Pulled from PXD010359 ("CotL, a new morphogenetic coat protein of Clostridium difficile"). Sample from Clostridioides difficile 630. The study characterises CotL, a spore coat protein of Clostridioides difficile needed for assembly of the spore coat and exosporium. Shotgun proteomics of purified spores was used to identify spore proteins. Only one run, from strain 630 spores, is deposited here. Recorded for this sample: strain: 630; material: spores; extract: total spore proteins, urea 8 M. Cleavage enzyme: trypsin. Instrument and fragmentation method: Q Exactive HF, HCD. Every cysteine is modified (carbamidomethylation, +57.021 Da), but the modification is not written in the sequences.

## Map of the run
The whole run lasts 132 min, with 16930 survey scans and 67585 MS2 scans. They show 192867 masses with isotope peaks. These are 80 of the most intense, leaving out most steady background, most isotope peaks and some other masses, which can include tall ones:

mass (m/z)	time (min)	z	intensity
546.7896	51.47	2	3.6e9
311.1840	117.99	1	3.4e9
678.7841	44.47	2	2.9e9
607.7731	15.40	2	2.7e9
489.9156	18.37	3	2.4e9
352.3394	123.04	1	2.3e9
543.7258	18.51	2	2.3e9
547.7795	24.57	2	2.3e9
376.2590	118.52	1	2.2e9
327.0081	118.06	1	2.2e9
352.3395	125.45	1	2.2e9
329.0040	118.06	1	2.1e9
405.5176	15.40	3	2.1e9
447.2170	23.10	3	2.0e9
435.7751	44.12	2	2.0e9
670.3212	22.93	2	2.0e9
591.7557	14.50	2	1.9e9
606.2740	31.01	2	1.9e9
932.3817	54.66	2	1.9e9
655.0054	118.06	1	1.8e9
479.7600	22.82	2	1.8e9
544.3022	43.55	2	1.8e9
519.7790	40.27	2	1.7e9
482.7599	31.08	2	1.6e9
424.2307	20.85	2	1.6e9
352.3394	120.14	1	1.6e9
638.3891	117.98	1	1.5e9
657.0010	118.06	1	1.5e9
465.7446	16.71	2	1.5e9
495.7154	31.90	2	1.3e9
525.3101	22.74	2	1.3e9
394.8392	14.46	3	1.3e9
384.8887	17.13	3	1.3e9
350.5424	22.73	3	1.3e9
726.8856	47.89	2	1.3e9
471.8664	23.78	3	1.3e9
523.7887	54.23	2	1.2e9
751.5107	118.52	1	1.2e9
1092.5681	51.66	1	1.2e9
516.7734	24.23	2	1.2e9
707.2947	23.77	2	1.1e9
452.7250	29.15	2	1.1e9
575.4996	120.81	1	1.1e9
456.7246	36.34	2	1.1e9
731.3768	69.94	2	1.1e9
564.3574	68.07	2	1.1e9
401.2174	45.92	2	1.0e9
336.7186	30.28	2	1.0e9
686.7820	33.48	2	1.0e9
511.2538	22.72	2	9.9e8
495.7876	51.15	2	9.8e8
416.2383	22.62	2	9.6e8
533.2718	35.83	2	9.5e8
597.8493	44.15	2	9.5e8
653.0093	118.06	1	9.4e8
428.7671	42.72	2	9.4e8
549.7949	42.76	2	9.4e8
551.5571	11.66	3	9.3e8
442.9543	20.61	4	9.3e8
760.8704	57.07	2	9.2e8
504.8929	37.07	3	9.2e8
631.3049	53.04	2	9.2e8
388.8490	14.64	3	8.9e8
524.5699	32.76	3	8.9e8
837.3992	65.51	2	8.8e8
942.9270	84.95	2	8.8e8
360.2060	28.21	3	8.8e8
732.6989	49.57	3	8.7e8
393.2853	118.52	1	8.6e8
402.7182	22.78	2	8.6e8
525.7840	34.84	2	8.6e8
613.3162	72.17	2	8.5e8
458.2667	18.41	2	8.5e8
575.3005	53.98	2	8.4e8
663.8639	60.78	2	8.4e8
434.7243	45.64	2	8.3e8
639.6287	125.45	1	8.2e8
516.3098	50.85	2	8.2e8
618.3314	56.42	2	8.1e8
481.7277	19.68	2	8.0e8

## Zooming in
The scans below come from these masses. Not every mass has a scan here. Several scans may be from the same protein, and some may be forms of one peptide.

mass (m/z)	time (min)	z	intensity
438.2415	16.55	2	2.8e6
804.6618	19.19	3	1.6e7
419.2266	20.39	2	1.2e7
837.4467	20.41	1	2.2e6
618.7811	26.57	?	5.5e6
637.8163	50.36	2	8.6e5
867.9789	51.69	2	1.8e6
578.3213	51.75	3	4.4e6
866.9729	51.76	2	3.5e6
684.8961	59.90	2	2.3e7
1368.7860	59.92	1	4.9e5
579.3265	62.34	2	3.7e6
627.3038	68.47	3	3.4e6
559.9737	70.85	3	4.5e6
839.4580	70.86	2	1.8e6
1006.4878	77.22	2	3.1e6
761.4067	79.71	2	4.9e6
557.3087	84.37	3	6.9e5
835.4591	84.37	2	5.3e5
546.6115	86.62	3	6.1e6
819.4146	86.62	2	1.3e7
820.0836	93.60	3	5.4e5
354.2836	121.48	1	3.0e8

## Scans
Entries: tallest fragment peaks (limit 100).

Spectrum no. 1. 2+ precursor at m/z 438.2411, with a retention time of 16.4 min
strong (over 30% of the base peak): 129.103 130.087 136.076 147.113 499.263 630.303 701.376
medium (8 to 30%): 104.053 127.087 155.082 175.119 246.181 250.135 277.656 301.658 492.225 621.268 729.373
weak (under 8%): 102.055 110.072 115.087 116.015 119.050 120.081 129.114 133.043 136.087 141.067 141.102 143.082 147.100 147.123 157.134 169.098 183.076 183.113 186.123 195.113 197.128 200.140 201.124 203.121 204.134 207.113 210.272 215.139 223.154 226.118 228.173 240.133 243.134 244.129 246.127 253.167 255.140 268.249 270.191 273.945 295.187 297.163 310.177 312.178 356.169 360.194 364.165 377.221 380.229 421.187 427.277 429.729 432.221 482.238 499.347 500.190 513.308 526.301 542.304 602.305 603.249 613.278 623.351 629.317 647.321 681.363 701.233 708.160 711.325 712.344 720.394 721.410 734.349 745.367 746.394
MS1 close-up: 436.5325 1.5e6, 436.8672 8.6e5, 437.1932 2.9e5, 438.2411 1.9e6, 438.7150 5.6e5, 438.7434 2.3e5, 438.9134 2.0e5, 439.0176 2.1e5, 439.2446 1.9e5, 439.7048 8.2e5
Interpretation: IRNDMVK [about even]
Source protein: Septum site-determining protein MinD (minD, Q18B12), if the peptide is right
Fragment ions: 147.113 = y1; 246.181 = y2; 377.221 = y3; 270.191 = b2; 499.263 = b4; 250.135 = b4++; 630.303 = b5; 729.373 = b6; 129.103 = y1-H2O; 130.087 = y1-NH3; 228.173 = y2-H2O; 360.194 = y3-NH3; 745.367 = y6-NH3; 253.167 = b2-NH3; 482.238 = b4-NH3; 613.278 = b5-NH3; 712.344 = b6-NH3; 602.305 = a5; 701.376 = a6; 429.729 = p-NH3++; 104.053 = immonium M; 129.114 = immonium R

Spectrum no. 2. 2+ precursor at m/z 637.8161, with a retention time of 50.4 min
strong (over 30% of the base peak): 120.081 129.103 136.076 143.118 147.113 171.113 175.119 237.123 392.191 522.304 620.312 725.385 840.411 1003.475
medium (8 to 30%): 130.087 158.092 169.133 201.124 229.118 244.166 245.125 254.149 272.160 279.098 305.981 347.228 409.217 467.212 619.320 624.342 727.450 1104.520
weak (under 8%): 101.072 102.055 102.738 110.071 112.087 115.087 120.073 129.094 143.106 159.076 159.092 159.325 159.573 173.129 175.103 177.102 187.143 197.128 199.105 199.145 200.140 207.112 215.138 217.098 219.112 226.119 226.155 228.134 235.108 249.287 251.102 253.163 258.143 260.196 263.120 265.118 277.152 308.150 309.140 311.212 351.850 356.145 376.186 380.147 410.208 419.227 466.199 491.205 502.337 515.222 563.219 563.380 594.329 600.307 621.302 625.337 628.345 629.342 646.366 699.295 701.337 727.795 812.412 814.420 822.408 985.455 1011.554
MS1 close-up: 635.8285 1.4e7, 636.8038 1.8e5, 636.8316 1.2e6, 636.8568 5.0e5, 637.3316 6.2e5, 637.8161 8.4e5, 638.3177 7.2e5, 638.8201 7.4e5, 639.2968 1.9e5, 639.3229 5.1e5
Interpretation: GLTYDTGGYSLK [almost certain]
Source protein: Probable cytosol aminopeptidase (pepA, Q18BF9)
Fragment ions: 147.113 = y1; 260.196 = y2; 347.228 = y3; 725.385 = y7; 840.411 = y8; 1003.475 = y9; 1104.520 = y10; 171.113 = b2; 272.160 = b3; 129.103 = y1-H2O; 130.087 = y1-NH3; 985.455 = y9-H2O; 254.149 = b3-H2O; 143.118 = a2; 244.166 = a3; 380.147 = int TYD; 136.076 = immonium Y

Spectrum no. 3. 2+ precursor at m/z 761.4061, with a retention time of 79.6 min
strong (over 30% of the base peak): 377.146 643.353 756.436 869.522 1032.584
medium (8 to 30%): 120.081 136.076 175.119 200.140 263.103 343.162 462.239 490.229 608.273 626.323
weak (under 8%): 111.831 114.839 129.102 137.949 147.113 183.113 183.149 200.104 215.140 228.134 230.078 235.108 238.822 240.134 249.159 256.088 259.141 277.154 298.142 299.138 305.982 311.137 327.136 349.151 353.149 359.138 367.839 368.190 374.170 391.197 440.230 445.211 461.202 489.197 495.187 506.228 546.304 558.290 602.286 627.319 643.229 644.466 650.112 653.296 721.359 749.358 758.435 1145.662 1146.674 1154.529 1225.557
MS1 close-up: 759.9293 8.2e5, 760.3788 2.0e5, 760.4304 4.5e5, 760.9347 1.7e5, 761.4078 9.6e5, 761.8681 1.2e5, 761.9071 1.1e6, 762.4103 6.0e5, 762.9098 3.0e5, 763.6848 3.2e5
Interpretation: FDNLYLLPAAQTR [almost certain]
Source protein: Septum site-determining protein MinD (minD, Q18B12)
Fragment ions: 175.119 = y1; 546.304 = y5; 643.353 = y6; 756.436 = y7; 869.522 = y8; 1032.584 = y9; 1145.662 = y10; 263.103 = b2; 377.146 = b3; 490.229 = b4; 653.296 = b5; 259.141 = y2-NH3; 626.323 = y6-NH3; 359.138 = b3-H2O; 749.358 = b6-NH3; 235.108 = a2; 349.151 = a3; 200.104 = int AQ; 200.140 = int NL-CO; 228.134 = int NL; 230.078 = int DN; 240.134 = int PAA; 249.159 = int LY-CO; 277.154 = int LY; 343.162 = int DNL; 391.197 = int NLY; 506.228 = int DNLY; 120.081 = immonium F; 136.076 = immonium Y

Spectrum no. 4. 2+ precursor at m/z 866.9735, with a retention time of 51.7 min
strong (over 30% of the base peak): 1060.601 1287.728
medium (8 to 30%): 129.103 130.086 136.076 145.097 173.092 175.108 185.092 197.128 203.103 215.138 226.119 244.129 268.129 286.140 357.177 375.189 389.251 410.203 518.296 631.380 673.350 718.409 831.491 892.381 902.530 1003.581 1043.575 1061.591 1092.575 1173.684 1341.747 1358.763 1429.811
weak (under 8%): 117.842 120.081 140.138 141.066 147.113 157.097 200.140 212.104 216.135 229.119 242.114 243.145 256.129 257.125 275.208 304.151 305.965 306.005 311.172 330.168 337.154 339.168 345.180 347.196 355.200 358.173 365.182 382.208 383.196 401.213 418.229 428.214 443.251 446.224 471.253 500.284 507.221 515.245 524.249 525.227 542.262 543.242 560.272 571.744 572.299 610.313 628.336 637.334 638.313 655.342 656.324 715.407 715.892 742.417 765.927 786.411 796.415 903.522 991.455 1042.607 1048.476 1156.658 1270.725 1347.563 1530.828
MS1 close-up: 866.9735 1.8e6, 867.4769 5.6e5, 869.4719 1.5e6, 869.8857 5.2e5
Interpretation: TTTAANLGTALSLENKK [almost certain]
Source protein: Septum site-determining protein MinD (minD, Q18B12)
Fragment ions: 147.113 = y1; 275.208 = y2; 389.251 = y3; 518.296 = y4; 631.380 = y5; 718.409 = y6; 831.491 = y7; 902.530 = y8; 1003.581 = y9; 1060.601 = y10; 1173.684 = y11; 1287.728 = y12; 1358.763 = y13; 1429.811 = y14; 715.407 = y14++; 765.927 = y15++; 203.103 = b2; 304.151 = b3; 375.189 = b4; 446.224 = b5; 560.272 = b6; 673.350 = b7; 129.103 = y1-H2O; 130.086 = y1-NH3; 500.284 = y4-H2O; 443.251 = y8-NH3++; 1043.575 = y10-NH3; 1156.658 = y11-NH3; 1341.747 = y13-NH3; 185.092 = b2-H2O; 286.140 = b3-H2O; 357.177 = b4-H2O; 428.214 = b5-H2O; 542.262 = b6-H2O; 543.242 = b6-NH3; 655.342 = b7-H2O; 656.324 = b7-NH3; 175.108 = a2; 347.196 = a4; 418.229 = a5; 145.097 = int TA-CO; 173.092 = int TA; 226.119 = int TAA-H2O; 243.145 = int NK; 244.129 = int TAA; 257.125 = int AAN; 330.168 = int SLE; 345.180 = int TTAA; 358.173 = int TAAN

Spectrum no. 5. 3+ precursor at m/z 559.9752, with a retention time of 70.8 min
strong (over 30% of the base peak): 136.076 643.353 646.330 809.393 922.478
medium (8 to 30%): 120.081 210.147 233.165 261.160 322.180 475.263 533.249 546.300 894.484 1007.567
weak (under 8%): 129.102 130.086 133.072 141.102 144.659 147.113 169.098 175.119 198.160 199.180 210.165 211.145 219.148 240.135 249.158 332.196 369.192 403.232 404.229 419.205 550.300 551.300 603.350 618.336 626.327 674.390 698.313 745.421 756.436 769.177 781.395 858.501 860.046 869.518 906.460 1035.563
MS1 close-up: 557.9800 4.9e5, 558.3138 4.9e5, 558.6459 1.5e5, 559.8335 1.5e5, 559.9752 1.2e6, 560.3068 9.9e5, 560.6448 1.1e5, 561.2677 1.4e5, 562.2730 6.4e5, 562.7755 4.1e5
Against scan 3, this peptide measures about 156.11 Da heavier. The peaks in common include scan 3's y1, y5, y6, y7 and y8. Moved by the same mass: that scan's b2 to 419.205 (b3 here), b3 to 533.249 (b4 here), b4 to 646.330 (b5 here), b5 to 809.393 (b6 here).
Interpretation: RFDNLYLLPAAQTR [almost certain]
Source protein: Septum site-determining protein MinD (minD, Q18B12)
Fragment ions: 175.119 = y1; 404.229 = y3; 475.263 = y4; 546.300 = y5; 643.353 = y6; 322.180 = y6++; 756.436 = y7; 869.518 = y8; 419.205 = b3; 533.249 = b4; 646.330 = b5; 809.393 = b6; 922.478 = b7; 1035.563 = b8; 626.327 = y6-NH3; 618.336 = a5; 781.395 = a6; 894.484 = a7; 1007.567 = a8; 141.102 = int PA-CO; 169.098 = int PA; 211.145 = int LP; 240.135 = int PAA; 120.081 = immonium F; 136.076 = immonium Y

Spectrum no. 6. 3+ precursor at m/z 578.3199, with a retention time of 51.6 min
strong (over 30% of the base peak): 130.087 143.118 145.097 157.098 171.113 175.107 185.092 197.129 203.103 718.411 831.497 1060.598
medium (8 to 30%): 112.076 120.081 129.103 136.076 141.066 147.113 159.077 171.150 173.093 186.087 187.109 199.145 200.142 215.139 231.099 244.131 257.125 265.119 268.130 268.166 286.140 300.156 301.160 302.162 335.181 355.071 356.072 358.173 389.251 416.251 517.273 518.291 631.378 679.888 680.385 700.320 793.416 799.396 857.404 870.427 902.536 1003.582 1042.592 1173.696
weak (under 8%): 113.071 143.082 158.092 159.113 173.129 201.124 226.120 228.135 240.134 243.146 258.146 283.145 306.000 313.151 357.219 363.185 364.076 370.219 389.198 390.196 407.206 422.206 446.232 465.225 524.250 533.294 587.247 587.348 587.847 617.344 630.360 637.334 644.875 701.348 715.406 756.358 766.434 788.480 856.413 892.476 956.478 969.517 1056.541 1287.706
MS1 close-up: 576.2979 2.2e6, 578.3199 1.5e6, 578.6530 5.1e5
The same neutral mass as scan 4, in a different charge state and at about the same time. Shared peaks include that scan's y5, y6, y7, y8, y9, y10, y11 and y14++.
Interpretation: TTTAANLGTALSLENKK [almost certain]
Source protein: Septum site-determining protein MinD (minD, Q18B12)
Fragment ions: 147.113 = y1; 389.251 = y3; 518.291 = y4; 631.378 = y5; 718.411 = y6; 831.497 = y7; 416.251 = y7++; 902.536 = y8; 1003.582 = y9; 1060.598 = y10; 1173.696 = y11; 587.348 = y11++; 679.888 = y13++; 715.406 = y14++; 203.103 = b2; 129.103 = y1-H2O; 130.087 = y1-NH3; 1042.592 = y10-H2O; 185.092 = b2-H2O; 286.140 = b3-H2O; 175.107 = a2; 141.066 = int GT-H2O; 143.082 = int AA; 143.118 = int LG-CO; 145.097 = int TA-CO; 158.092 = int AN-CO; 159.077 = int GT; 171.113 = int LG; 173.093 = int TA; 173.129 = int LS-CO; 186.087 = int AN; 200.142 = int NL-CO; 201.124 = int LS; 226.120 = int TAA-H2O; 228.135 = int NL; 243.146 = int NK; 244.131 = int TAA; 257.125 = int AAN; 358.173 = int TAAN; 587.847 = y11++ iso1; 680.385 = y13++ iso1

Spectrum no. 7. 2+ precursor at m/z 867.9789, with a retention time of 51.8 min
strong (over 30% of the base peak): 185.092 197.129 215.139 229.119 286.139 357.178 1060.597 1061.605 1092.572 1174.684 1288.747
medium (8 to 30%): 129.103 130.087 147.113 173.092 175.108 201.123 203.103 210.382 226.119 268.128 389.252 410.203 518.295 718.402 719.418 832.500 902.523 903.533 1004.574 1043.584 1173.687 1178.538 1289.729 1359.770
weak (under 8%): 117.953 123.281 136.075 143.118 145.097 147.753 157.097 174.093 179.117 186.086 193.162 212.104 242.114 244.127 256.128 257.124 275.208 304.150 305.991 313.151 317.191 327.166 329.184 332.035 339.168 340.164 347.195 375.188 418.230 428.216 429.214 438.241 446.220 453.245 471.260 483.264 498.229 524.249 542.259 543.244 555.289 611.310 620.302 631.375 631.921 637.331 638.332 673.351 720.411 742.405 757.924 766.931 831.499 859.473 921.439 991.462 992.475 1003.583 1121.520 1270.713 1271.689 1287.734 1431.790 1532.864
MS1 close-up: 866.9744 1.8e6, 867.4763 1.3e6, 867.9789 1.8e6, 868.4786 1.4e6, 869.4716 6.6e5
Interpretation: TTTAANLGTALSLENKK isolated at M+2 [almost certain]
Source protein: Septum site-determining protein MinD (minD, Q18B12)
Fragment ions: 147.113 = y1; 275.208 = y2; 389.252 = y3; 518.295 = y4; 631.375 = y5; 718.402 = y6; 831.499 = y7; 902.523 = y8; 1003.583 = y9; 1060.597 = y10; 1173.687 = y11; 1287.734 = y12; 203.103 = b2; 304.150 = b3; 375.188 = b4; 446.220 = b5; 673.351 = b7; 129.103 = y1-H2O; 130.087 = y1-NH3; 1043.584 = y10-NH3; 1270.713 = y12-NH3; 185.092 = b2-H2O; 286.139 = b3-H2O; 357.178 = b4-H2O; 428.216 = b5-H2O; 542.259 = b6-H2O; 543.244 = b6-NH3; 175.108 = a2; 347.195 = a4; 418.230 = a5; 226.119 = int TAA-H2O; 244.127 = int TAA; 257.124 = int AAN; 832.500 = y7 iso1; 903.533 = y8 iso1; 1061.605 = y10 iso1; 1174.684 = y11 iso1; 1288.747 = y12 iso1

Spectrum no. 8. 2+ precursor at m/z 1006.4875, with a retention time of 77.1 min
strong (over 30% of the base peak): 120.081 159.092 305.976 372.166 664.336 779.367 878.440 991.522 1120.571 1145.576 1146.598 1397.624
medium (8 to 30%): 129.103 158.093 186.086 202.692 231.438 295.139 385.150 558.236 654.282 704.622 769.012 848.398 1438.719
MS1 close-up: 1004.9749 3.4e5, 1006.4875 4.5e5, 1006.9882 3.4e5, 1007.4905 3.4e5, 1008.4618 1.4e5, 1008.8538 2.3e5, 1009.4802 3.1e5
Interpretation: unknown

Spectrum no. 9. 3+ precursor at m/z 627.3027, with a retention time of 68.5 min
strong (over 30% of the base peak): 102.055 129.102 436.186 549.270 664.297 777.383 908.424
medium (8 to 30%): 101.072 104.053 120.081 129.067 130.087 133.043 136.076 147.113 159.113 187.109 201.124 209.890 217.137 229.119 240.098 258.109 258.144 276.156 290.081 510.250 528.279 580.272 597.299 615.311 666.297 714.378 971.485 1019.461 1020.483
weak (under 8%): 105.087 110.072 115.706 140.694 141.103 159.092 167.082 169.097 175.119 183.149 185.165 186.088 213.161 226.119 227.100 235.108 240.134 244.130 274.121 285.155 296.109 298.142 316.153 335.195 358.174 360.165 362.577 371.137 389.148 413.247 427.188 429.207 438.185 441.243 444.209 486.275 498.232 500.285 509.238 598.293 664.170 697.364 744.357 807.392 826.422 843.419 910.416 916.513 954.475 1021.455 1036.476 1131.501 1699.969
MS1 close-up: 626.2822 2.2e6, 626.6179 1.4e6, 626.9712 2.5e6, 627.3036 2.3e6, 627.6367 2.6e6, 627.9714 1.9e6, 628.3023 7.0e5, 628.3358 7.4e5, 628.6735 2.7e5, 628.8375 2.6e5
Interpretation: DKNAVSVEQMIDLCEK isolated at M+1 [almost certain]
Source protein: Septum site-determining protein MinD (minD, Q18B12)
Fragment ions: 147.113 = y1; 276.156 = y2; 436.186 = y3; 549.270 = y4; 664.297 = y5; 777.383 = y6; 908.424 = y7; 1036.476 = y8; 244.130 = b2; 358.174 = b3; 429.207 = b4; 528.279 = b5; 615.311 = b6; 714.378 = b7; 843.419 = b8; 971.485 = b9; 129.102 = y1-H2O; 130.087 = y1-NH3; 258.144 = y2-H2O; 1019.461 = y8-NH3; 226.119 = b2-H2O; 227.100 = b2-NH3; 597.299 = b6-H2O; 500.285 = a5; 159.113 = int VS-CO; 169.097 = int VS-H2O; 186.088 = int NA; 187.109 = int VS; 201.124 = int VE-CO; 229.119 = int VE; 240.098 = int EQ-H2O; 258.109 = int EQ; 274.121 = int LC; 285.155 = int NAV; 290.081 = int CE; 298.142 = int SVE-H2O; 316.153 = int SVE; 371.137 = int EQM-H2O; 389.148 = int EQM; 444.209 = int SVEQ; 101.072 = immonium Q; 102.055 = immonium E; 104.053 = immonium M; 133.043 = immonium C(cam)

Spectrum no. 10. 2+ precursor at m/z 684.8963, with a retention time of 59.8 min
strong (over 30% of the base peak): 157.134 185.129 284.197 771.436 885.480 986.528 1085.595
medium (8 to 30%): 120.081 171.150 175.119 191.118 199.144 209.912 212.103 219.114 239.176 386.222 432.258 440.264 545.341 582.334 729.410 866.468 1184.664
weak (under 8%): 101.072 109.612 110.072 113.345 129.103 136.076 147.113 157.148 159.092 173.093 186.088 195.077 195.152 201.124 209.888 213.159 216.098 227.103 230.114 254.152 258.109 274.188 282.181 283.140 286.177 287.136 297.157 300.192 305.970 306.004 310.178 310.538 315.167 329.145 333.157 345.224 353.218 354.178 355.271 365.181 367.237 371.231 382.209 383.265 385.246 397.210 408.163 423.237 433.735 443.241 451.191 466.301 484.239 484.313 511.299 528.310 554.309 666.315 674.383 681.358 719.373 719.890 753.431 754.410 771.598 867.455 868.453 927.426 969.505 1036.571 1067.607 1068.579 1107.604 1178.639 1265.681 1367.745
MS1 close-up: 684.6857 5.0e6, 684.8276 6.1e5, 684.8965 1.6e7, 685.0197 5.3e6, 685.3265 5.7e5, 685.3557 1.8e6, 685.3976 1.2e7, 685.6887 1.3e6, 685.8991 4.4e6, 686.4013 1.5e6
Interpretation: AIVVTNPEISAVR [almost certain]
Source protein: Septum site-determining protein MinD (minD, Q18B12)
Fragment ions: 175.119 = y1; 274.188 = y2; 345.224 = y3; 432.258 = y4; 545.341 = y5; 674.383 = y6; 771.436 = y7; 386.222 = y7++; 885.480 = y8; 443.241 = y8++; 986.528 = y9; 1085.595 = y10; 1184.664 = y11; 185.129 = b2; 284.197 = b3; 383.265 = b4; 484.313 = b5; 528.310 = y5-NH3; 753.431 = y7-H2O; 754.410 = y7-NH3; 868.453 = y8-NH3; 969.505 = y9-NH3; 1068.579 = y10-NH3; 466.301 = b5-H2O; 157.134 = a2; 355.271 = a4; 171.150 = int VV-CO; 199.144 = int VV; 201.124 = int VT; 212.103 = int NP; 213.159 = int IV; 216.098 = int TN; 227.103 = int PE; 282.181 = int VVT-H2O; 297.157 = int VTN-H2O; 300.192 = int VVT; 315.167 = int VTN; 371.231 = int ISAV

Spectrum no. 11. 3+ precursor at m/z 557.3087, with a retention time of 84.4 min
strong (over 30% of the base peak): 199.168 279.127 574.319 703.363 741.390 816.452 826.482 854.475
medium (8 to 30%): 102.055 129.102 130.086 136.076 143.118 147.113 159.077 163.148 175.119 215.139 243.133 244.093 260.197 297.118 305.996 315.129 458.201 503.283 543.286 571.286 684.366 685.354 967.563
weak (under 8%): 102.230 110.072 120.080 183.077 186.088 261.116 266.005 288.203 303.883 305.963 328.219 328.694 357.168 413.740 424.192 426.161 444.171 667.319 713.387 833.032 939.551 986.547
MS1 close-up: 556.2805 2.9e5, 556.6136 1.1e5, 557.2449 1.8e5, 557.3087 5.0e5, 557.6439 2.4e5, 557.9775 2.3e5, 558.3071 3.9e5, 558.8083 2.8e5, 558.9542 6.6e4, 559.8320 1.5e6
Interpretation: DADRIIGLLEANEIK [almost certain]
Source protein: Septum site-determining protein MinD (minD, Q18B12)
Fragment ions: 147.113 = y1; 260.197 = y2; 503.283 = y4; 574.319 = y5; 703.363 = y6; 816.452 = y7; 986.547 = y9; 458.201 = b4; 571.286 = b5; 684.366 = b6; 741.390 = b7; 854.475 = b8; 967.563 = b9; 129.102 = y1-H2O; 130.086 = y1-NH3; 685.354 = y6-H2O; 159.077 = a2; 543.286 = a5; 826.482 = a8; 186.088 = int AN; 215.139 = int LE-CO; 243.133 = int LE; 244.093 = int NE; 297.118 = int EAN-H2O; 315.129 = int EAN; 444.171 = int EANE; 102.055 = immonium E

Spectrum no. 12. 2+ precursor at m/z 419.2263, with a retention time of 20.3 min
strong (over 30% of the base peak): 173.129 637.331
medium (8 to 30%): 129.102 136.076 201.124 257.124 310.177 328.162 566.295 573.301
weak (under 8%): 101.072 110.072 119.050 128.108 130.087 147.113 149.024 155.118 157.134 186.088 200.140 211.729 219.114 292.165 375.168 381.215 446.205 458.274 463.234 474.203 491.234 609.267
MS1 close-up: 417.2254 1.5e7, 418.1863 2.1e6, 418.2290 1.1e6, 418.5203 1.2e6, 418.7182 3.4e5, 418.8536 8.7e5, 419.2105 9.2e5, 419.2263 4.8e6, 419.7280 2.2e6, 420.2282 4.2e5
Interpretation: SLAGQAYK [almost certain]
Source protein: Septum site-determining protein MinD (minD, Q18B12)
Fragment ions: 147.113 = y1; 310.177 = y2; 381.215 = y3; 566.295 = y5; 637.331 = y6; 201.124 = b2; 129.102 = y1-H2O; 130.087 = y1-NH3; 292.165 = y2-H2O; 173.129 = a2; 186.088 = int GQ; 257.124 = int AGQ; 328.162 = int AGQA; 101.072 = immonium Q; 136.076 = immonium Y

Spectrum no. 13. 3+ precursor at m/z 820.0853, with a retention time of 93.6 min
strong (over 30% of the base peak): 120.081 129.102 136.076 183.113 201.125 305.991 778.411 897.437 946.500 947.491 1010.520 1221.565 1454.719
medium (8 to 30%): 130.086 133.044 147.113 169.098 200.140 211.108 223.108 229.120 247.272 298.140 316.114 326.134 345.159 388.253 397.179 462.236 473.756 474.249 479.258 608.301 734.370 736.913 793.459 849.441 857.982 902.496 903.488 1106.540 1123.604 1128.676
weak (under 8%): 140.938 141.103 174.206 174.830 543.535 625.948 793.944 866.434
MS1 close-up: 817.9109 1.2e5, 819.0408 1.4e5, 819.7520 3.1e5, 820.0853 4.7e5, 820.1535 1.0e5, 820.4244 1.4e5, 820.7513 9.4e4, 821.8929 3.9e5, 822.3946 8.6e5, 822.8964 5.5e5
Interpretation: LKESFEYIIIDCPAGIEQGFK isolated at M+1 [almost certain]
Source protein: Septum site-determining protein MinD (minD, Q18B12)
Fragment ions: 147.113 = y1; 479.258 = y4; 608.301 = y5; 778.411 = y7; 849.441 = y8; 946.500 = y9; 473.756 = y9++; 1106.540 = y10; 1221.565 = y11; 734.370 = b6; 897.437 = b7; 1010.520 = b8; 1123.604 = b9; 129.102 = y1-H2O; 130.086 = y1-NH3; 462.236 = y4-NH3; 141.103 = int PA-CO; 169.098 = int PA; 201.125 = int ID-CO; 229.120 = int ID; 120.081 = immonium F; 133.044 = immonium C(cam); 136.076 = immonium Y

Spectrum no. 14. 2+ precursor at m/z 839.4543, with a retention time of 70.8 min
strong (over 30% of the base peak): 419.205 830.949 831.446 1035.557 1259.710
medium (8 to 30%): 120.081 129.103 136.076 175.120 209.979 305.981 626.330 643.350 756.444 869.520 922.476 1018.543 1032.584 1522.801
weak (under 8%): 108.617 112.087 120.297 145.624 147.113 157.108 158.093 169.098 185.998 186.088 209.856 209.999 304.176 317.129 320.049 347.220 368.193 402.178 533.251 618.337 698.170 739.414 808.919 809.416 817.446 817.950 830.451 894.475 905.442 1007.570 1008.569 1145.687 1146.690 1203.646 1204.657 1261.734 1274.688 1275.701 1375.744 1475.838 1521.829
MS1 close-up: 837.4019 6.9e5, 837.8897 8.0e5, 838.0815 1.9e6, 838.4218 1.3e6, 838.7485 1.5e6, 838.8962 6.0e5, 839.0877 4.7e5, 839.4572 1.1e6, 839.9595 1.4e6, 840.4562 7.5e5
The same neutral mass as scan 5, at another charge and at about the same time. Recurring here: that scan's b3, b4, b7, b8, y1, y6, y7 and y8.
Interpretation: RFDNLYLLPAAQTR [almost certain]
Source protein: Septum site-determining protein MinD (minD, Q18B12)
Fragment ions: 175.120 = y1; 643.350 = y6; 756.444 = y7; 869.520 = y8; 1032.584 = y9; 1145.687 = y10; 1259.710 = y11; 1521.829 = y13; 304.176 = b2; 419.205 = b3; 533.251 = b4; 922.476 = b7; 1035.557 = b8; 1203.646 = b10; 1274.688 = b11; 157.108 = y1-H2O; 158.093 = y1-NH3; 626.330 = y6-NH3; 739.414 = y7-NH3; 402.178 = b3-NH3; 905.442 = b7-NH3; 1018.543 = b8-NH3; 1007.570 = a8; 830.451 = p-H2O++; 830.949 = p-NH3++; 169.098 = int PA; 368.193 = int PAAQ; 112.087 = immonium R-NH3; 120.081 = immonium F; 136.076 = immonium Y; 831.446 = p-NH3++ iso1; 1146.690 = y10 iso1; 1204.657 = b10 iso1; 1275.701 = b11 iso1

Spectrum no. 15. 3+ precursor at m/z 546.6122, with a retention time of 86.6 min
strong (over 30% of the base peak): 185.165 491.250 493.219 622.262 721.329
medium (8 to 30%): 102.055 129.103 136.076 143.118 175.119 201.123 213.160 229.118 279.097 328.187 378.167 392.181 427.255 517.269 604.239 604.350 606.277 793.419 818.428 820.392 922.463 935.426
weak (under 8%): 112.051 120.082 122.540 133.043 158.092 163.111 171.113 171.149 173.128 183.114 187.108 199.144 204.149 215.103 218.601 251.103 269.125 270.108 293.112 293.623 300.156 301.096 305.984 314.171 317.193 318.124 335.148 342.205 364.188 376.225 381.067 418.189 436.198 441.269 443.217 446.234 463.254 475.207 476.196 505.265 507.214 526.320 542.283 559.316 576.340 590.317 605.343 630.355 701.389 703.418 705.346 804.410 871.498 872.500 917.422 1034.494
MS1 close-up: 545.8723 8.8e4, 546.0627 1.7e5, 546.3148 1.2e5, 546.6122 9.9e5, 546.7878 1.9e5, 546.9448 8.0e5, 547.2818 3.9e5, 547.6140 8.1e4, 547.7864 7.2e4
Interpretation: IVYDIVDVVEGTCR [almost certain]
Source protein: Septum site-determining protein MinD (minD, Q18B12)
Fragment ions: 175.119 = y1; 335.148 = y2; 436.198 = y3; 218.601 = y3++; 493.219 = y4; 622.262 = y5; 721.329 = y6; 820.392 = y7; 935.426 = y8; 1034.494 = y9; 213.160 = b2; 376.225 = b3; 491.250 = b4; 818.428 = b7; 158.092 = y1-NH3; 318.124 = y2-NH3; 418.189 = y3-H2O; 475.207 = y4-H2O; 476.196 = y4-NH3; 917.422 = y8-H2O; 185.165 = a2; 463.254 = a4; 171.149 = int VV-CO; 187.108 = int VD-CO; 199.144 = int VV; 201.123 = int DI-CO; 215.103 = int VD; 229.118 = int DI; 251.103 = int YD-CO; 279.097 = int YD; 314.171 = int VDV; 328.187 = int DIV; 378.167 = int VYD; 392.181 = int YDI; 427.255 = int IVDV; 443.217 = int DIVD; 102.055 = immonium E; 133.043 = immonium C(cam); 136.076 = immonium Y

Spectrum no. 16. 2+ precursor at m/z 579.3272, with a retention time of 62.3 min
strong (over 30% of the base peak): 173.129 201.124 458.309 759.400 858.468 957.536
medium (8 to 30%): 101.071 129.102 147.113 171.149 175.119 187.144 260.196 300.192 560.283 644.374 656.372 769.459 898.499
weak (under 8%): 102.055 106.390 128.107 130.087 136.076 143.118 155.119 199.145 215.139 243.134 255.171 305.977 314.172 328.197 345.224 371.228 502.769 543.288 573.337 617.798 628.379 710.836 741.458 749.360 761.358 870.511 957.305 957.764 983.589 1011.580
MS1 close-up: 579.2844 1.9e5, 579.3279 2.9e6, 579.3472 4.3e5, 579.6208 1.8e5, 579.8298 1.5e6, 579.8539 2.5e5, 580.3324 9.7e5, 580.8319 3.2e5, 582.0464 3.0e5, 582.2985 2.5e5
Interpretation: TVVVDADIGLR [almost certain]
Source protein: Septum site-determining protein MinD (minD, Q18B12)
Fragment ions: 175.119 = y1; 345.224 = y3; 458.309 = y4; 573.337 = y5; 644.374 = y6; 759.400 = y7; 858.468 = y8; 957.536 = y9; 201.124 = b2; 300.192 = b3; 328.197 = y3-NH3; 173.129 = a2; 171.149 = int VV-CO; 199.145 = int VV; 314.172 = int VVD

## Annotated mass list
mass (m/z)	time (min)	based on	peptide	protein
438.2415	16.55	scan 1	IRNDMVK (uncertain)	minD, if the peptide is right
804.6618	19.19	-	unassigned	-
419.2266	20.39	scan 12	SLAGQAYK	minD
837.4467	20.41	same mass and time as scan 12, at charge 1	SLAGQAYK	minD
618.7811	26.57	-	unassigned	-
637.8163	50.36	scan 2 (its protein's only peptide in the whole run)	GLTYDTGGYSLK	pepA (rests on one peptide)
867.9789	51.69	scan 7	TTTAANLGTALSLENKK isolated at M+2	minD
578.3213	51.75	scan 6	TTTAANLGTALSLENKK	minD
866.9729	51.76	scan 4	TTTAANLGTALSLENKK	minD
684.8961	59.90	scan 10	AIVVTNPEISAVR	minD
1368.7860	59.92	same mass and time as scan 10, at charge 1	AIVVTNPEISAVR	minD
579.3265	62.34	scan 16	TVVVDADIGLR	minD
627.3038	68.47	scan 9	DKNAVSVEQMIDLCEK isolated at M+1	minD
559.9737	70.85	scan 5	RFDNLYLLPAAQTR	minD
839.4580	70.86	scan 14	RFDNLYLLPAAQTR	minD
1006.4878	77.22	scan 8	unassigned	-
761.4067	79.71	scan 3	FDNLYLLPAAQTR	minD
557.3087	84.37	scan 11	DADRIIGLLEANEIK	minD
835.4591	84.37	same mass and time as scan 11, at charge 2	DADRIIGLLEANEIK	minD
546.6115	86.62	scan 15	IVYDIVDVVEGTCR	minD
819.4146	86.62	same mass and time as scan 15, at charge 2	IVYDIVDVVEGTCR	minD
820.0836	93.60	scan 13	LKESFEYIIIDCPAGIEQGFK isolated at M+1	minD
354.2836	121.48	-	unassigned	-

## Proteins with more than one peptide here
- Scans 3, 4, 5, 6, 7, 9, 10, 11, 12, 13, 14, 15 and 16: 10 peptides of Septum site-determining protein MinD (minD, Q18B12). These scans cover residues 17-44, 56-69, 79-129, 138-165 and 224-231 of its 265 residues. Scan 1 may belong here too.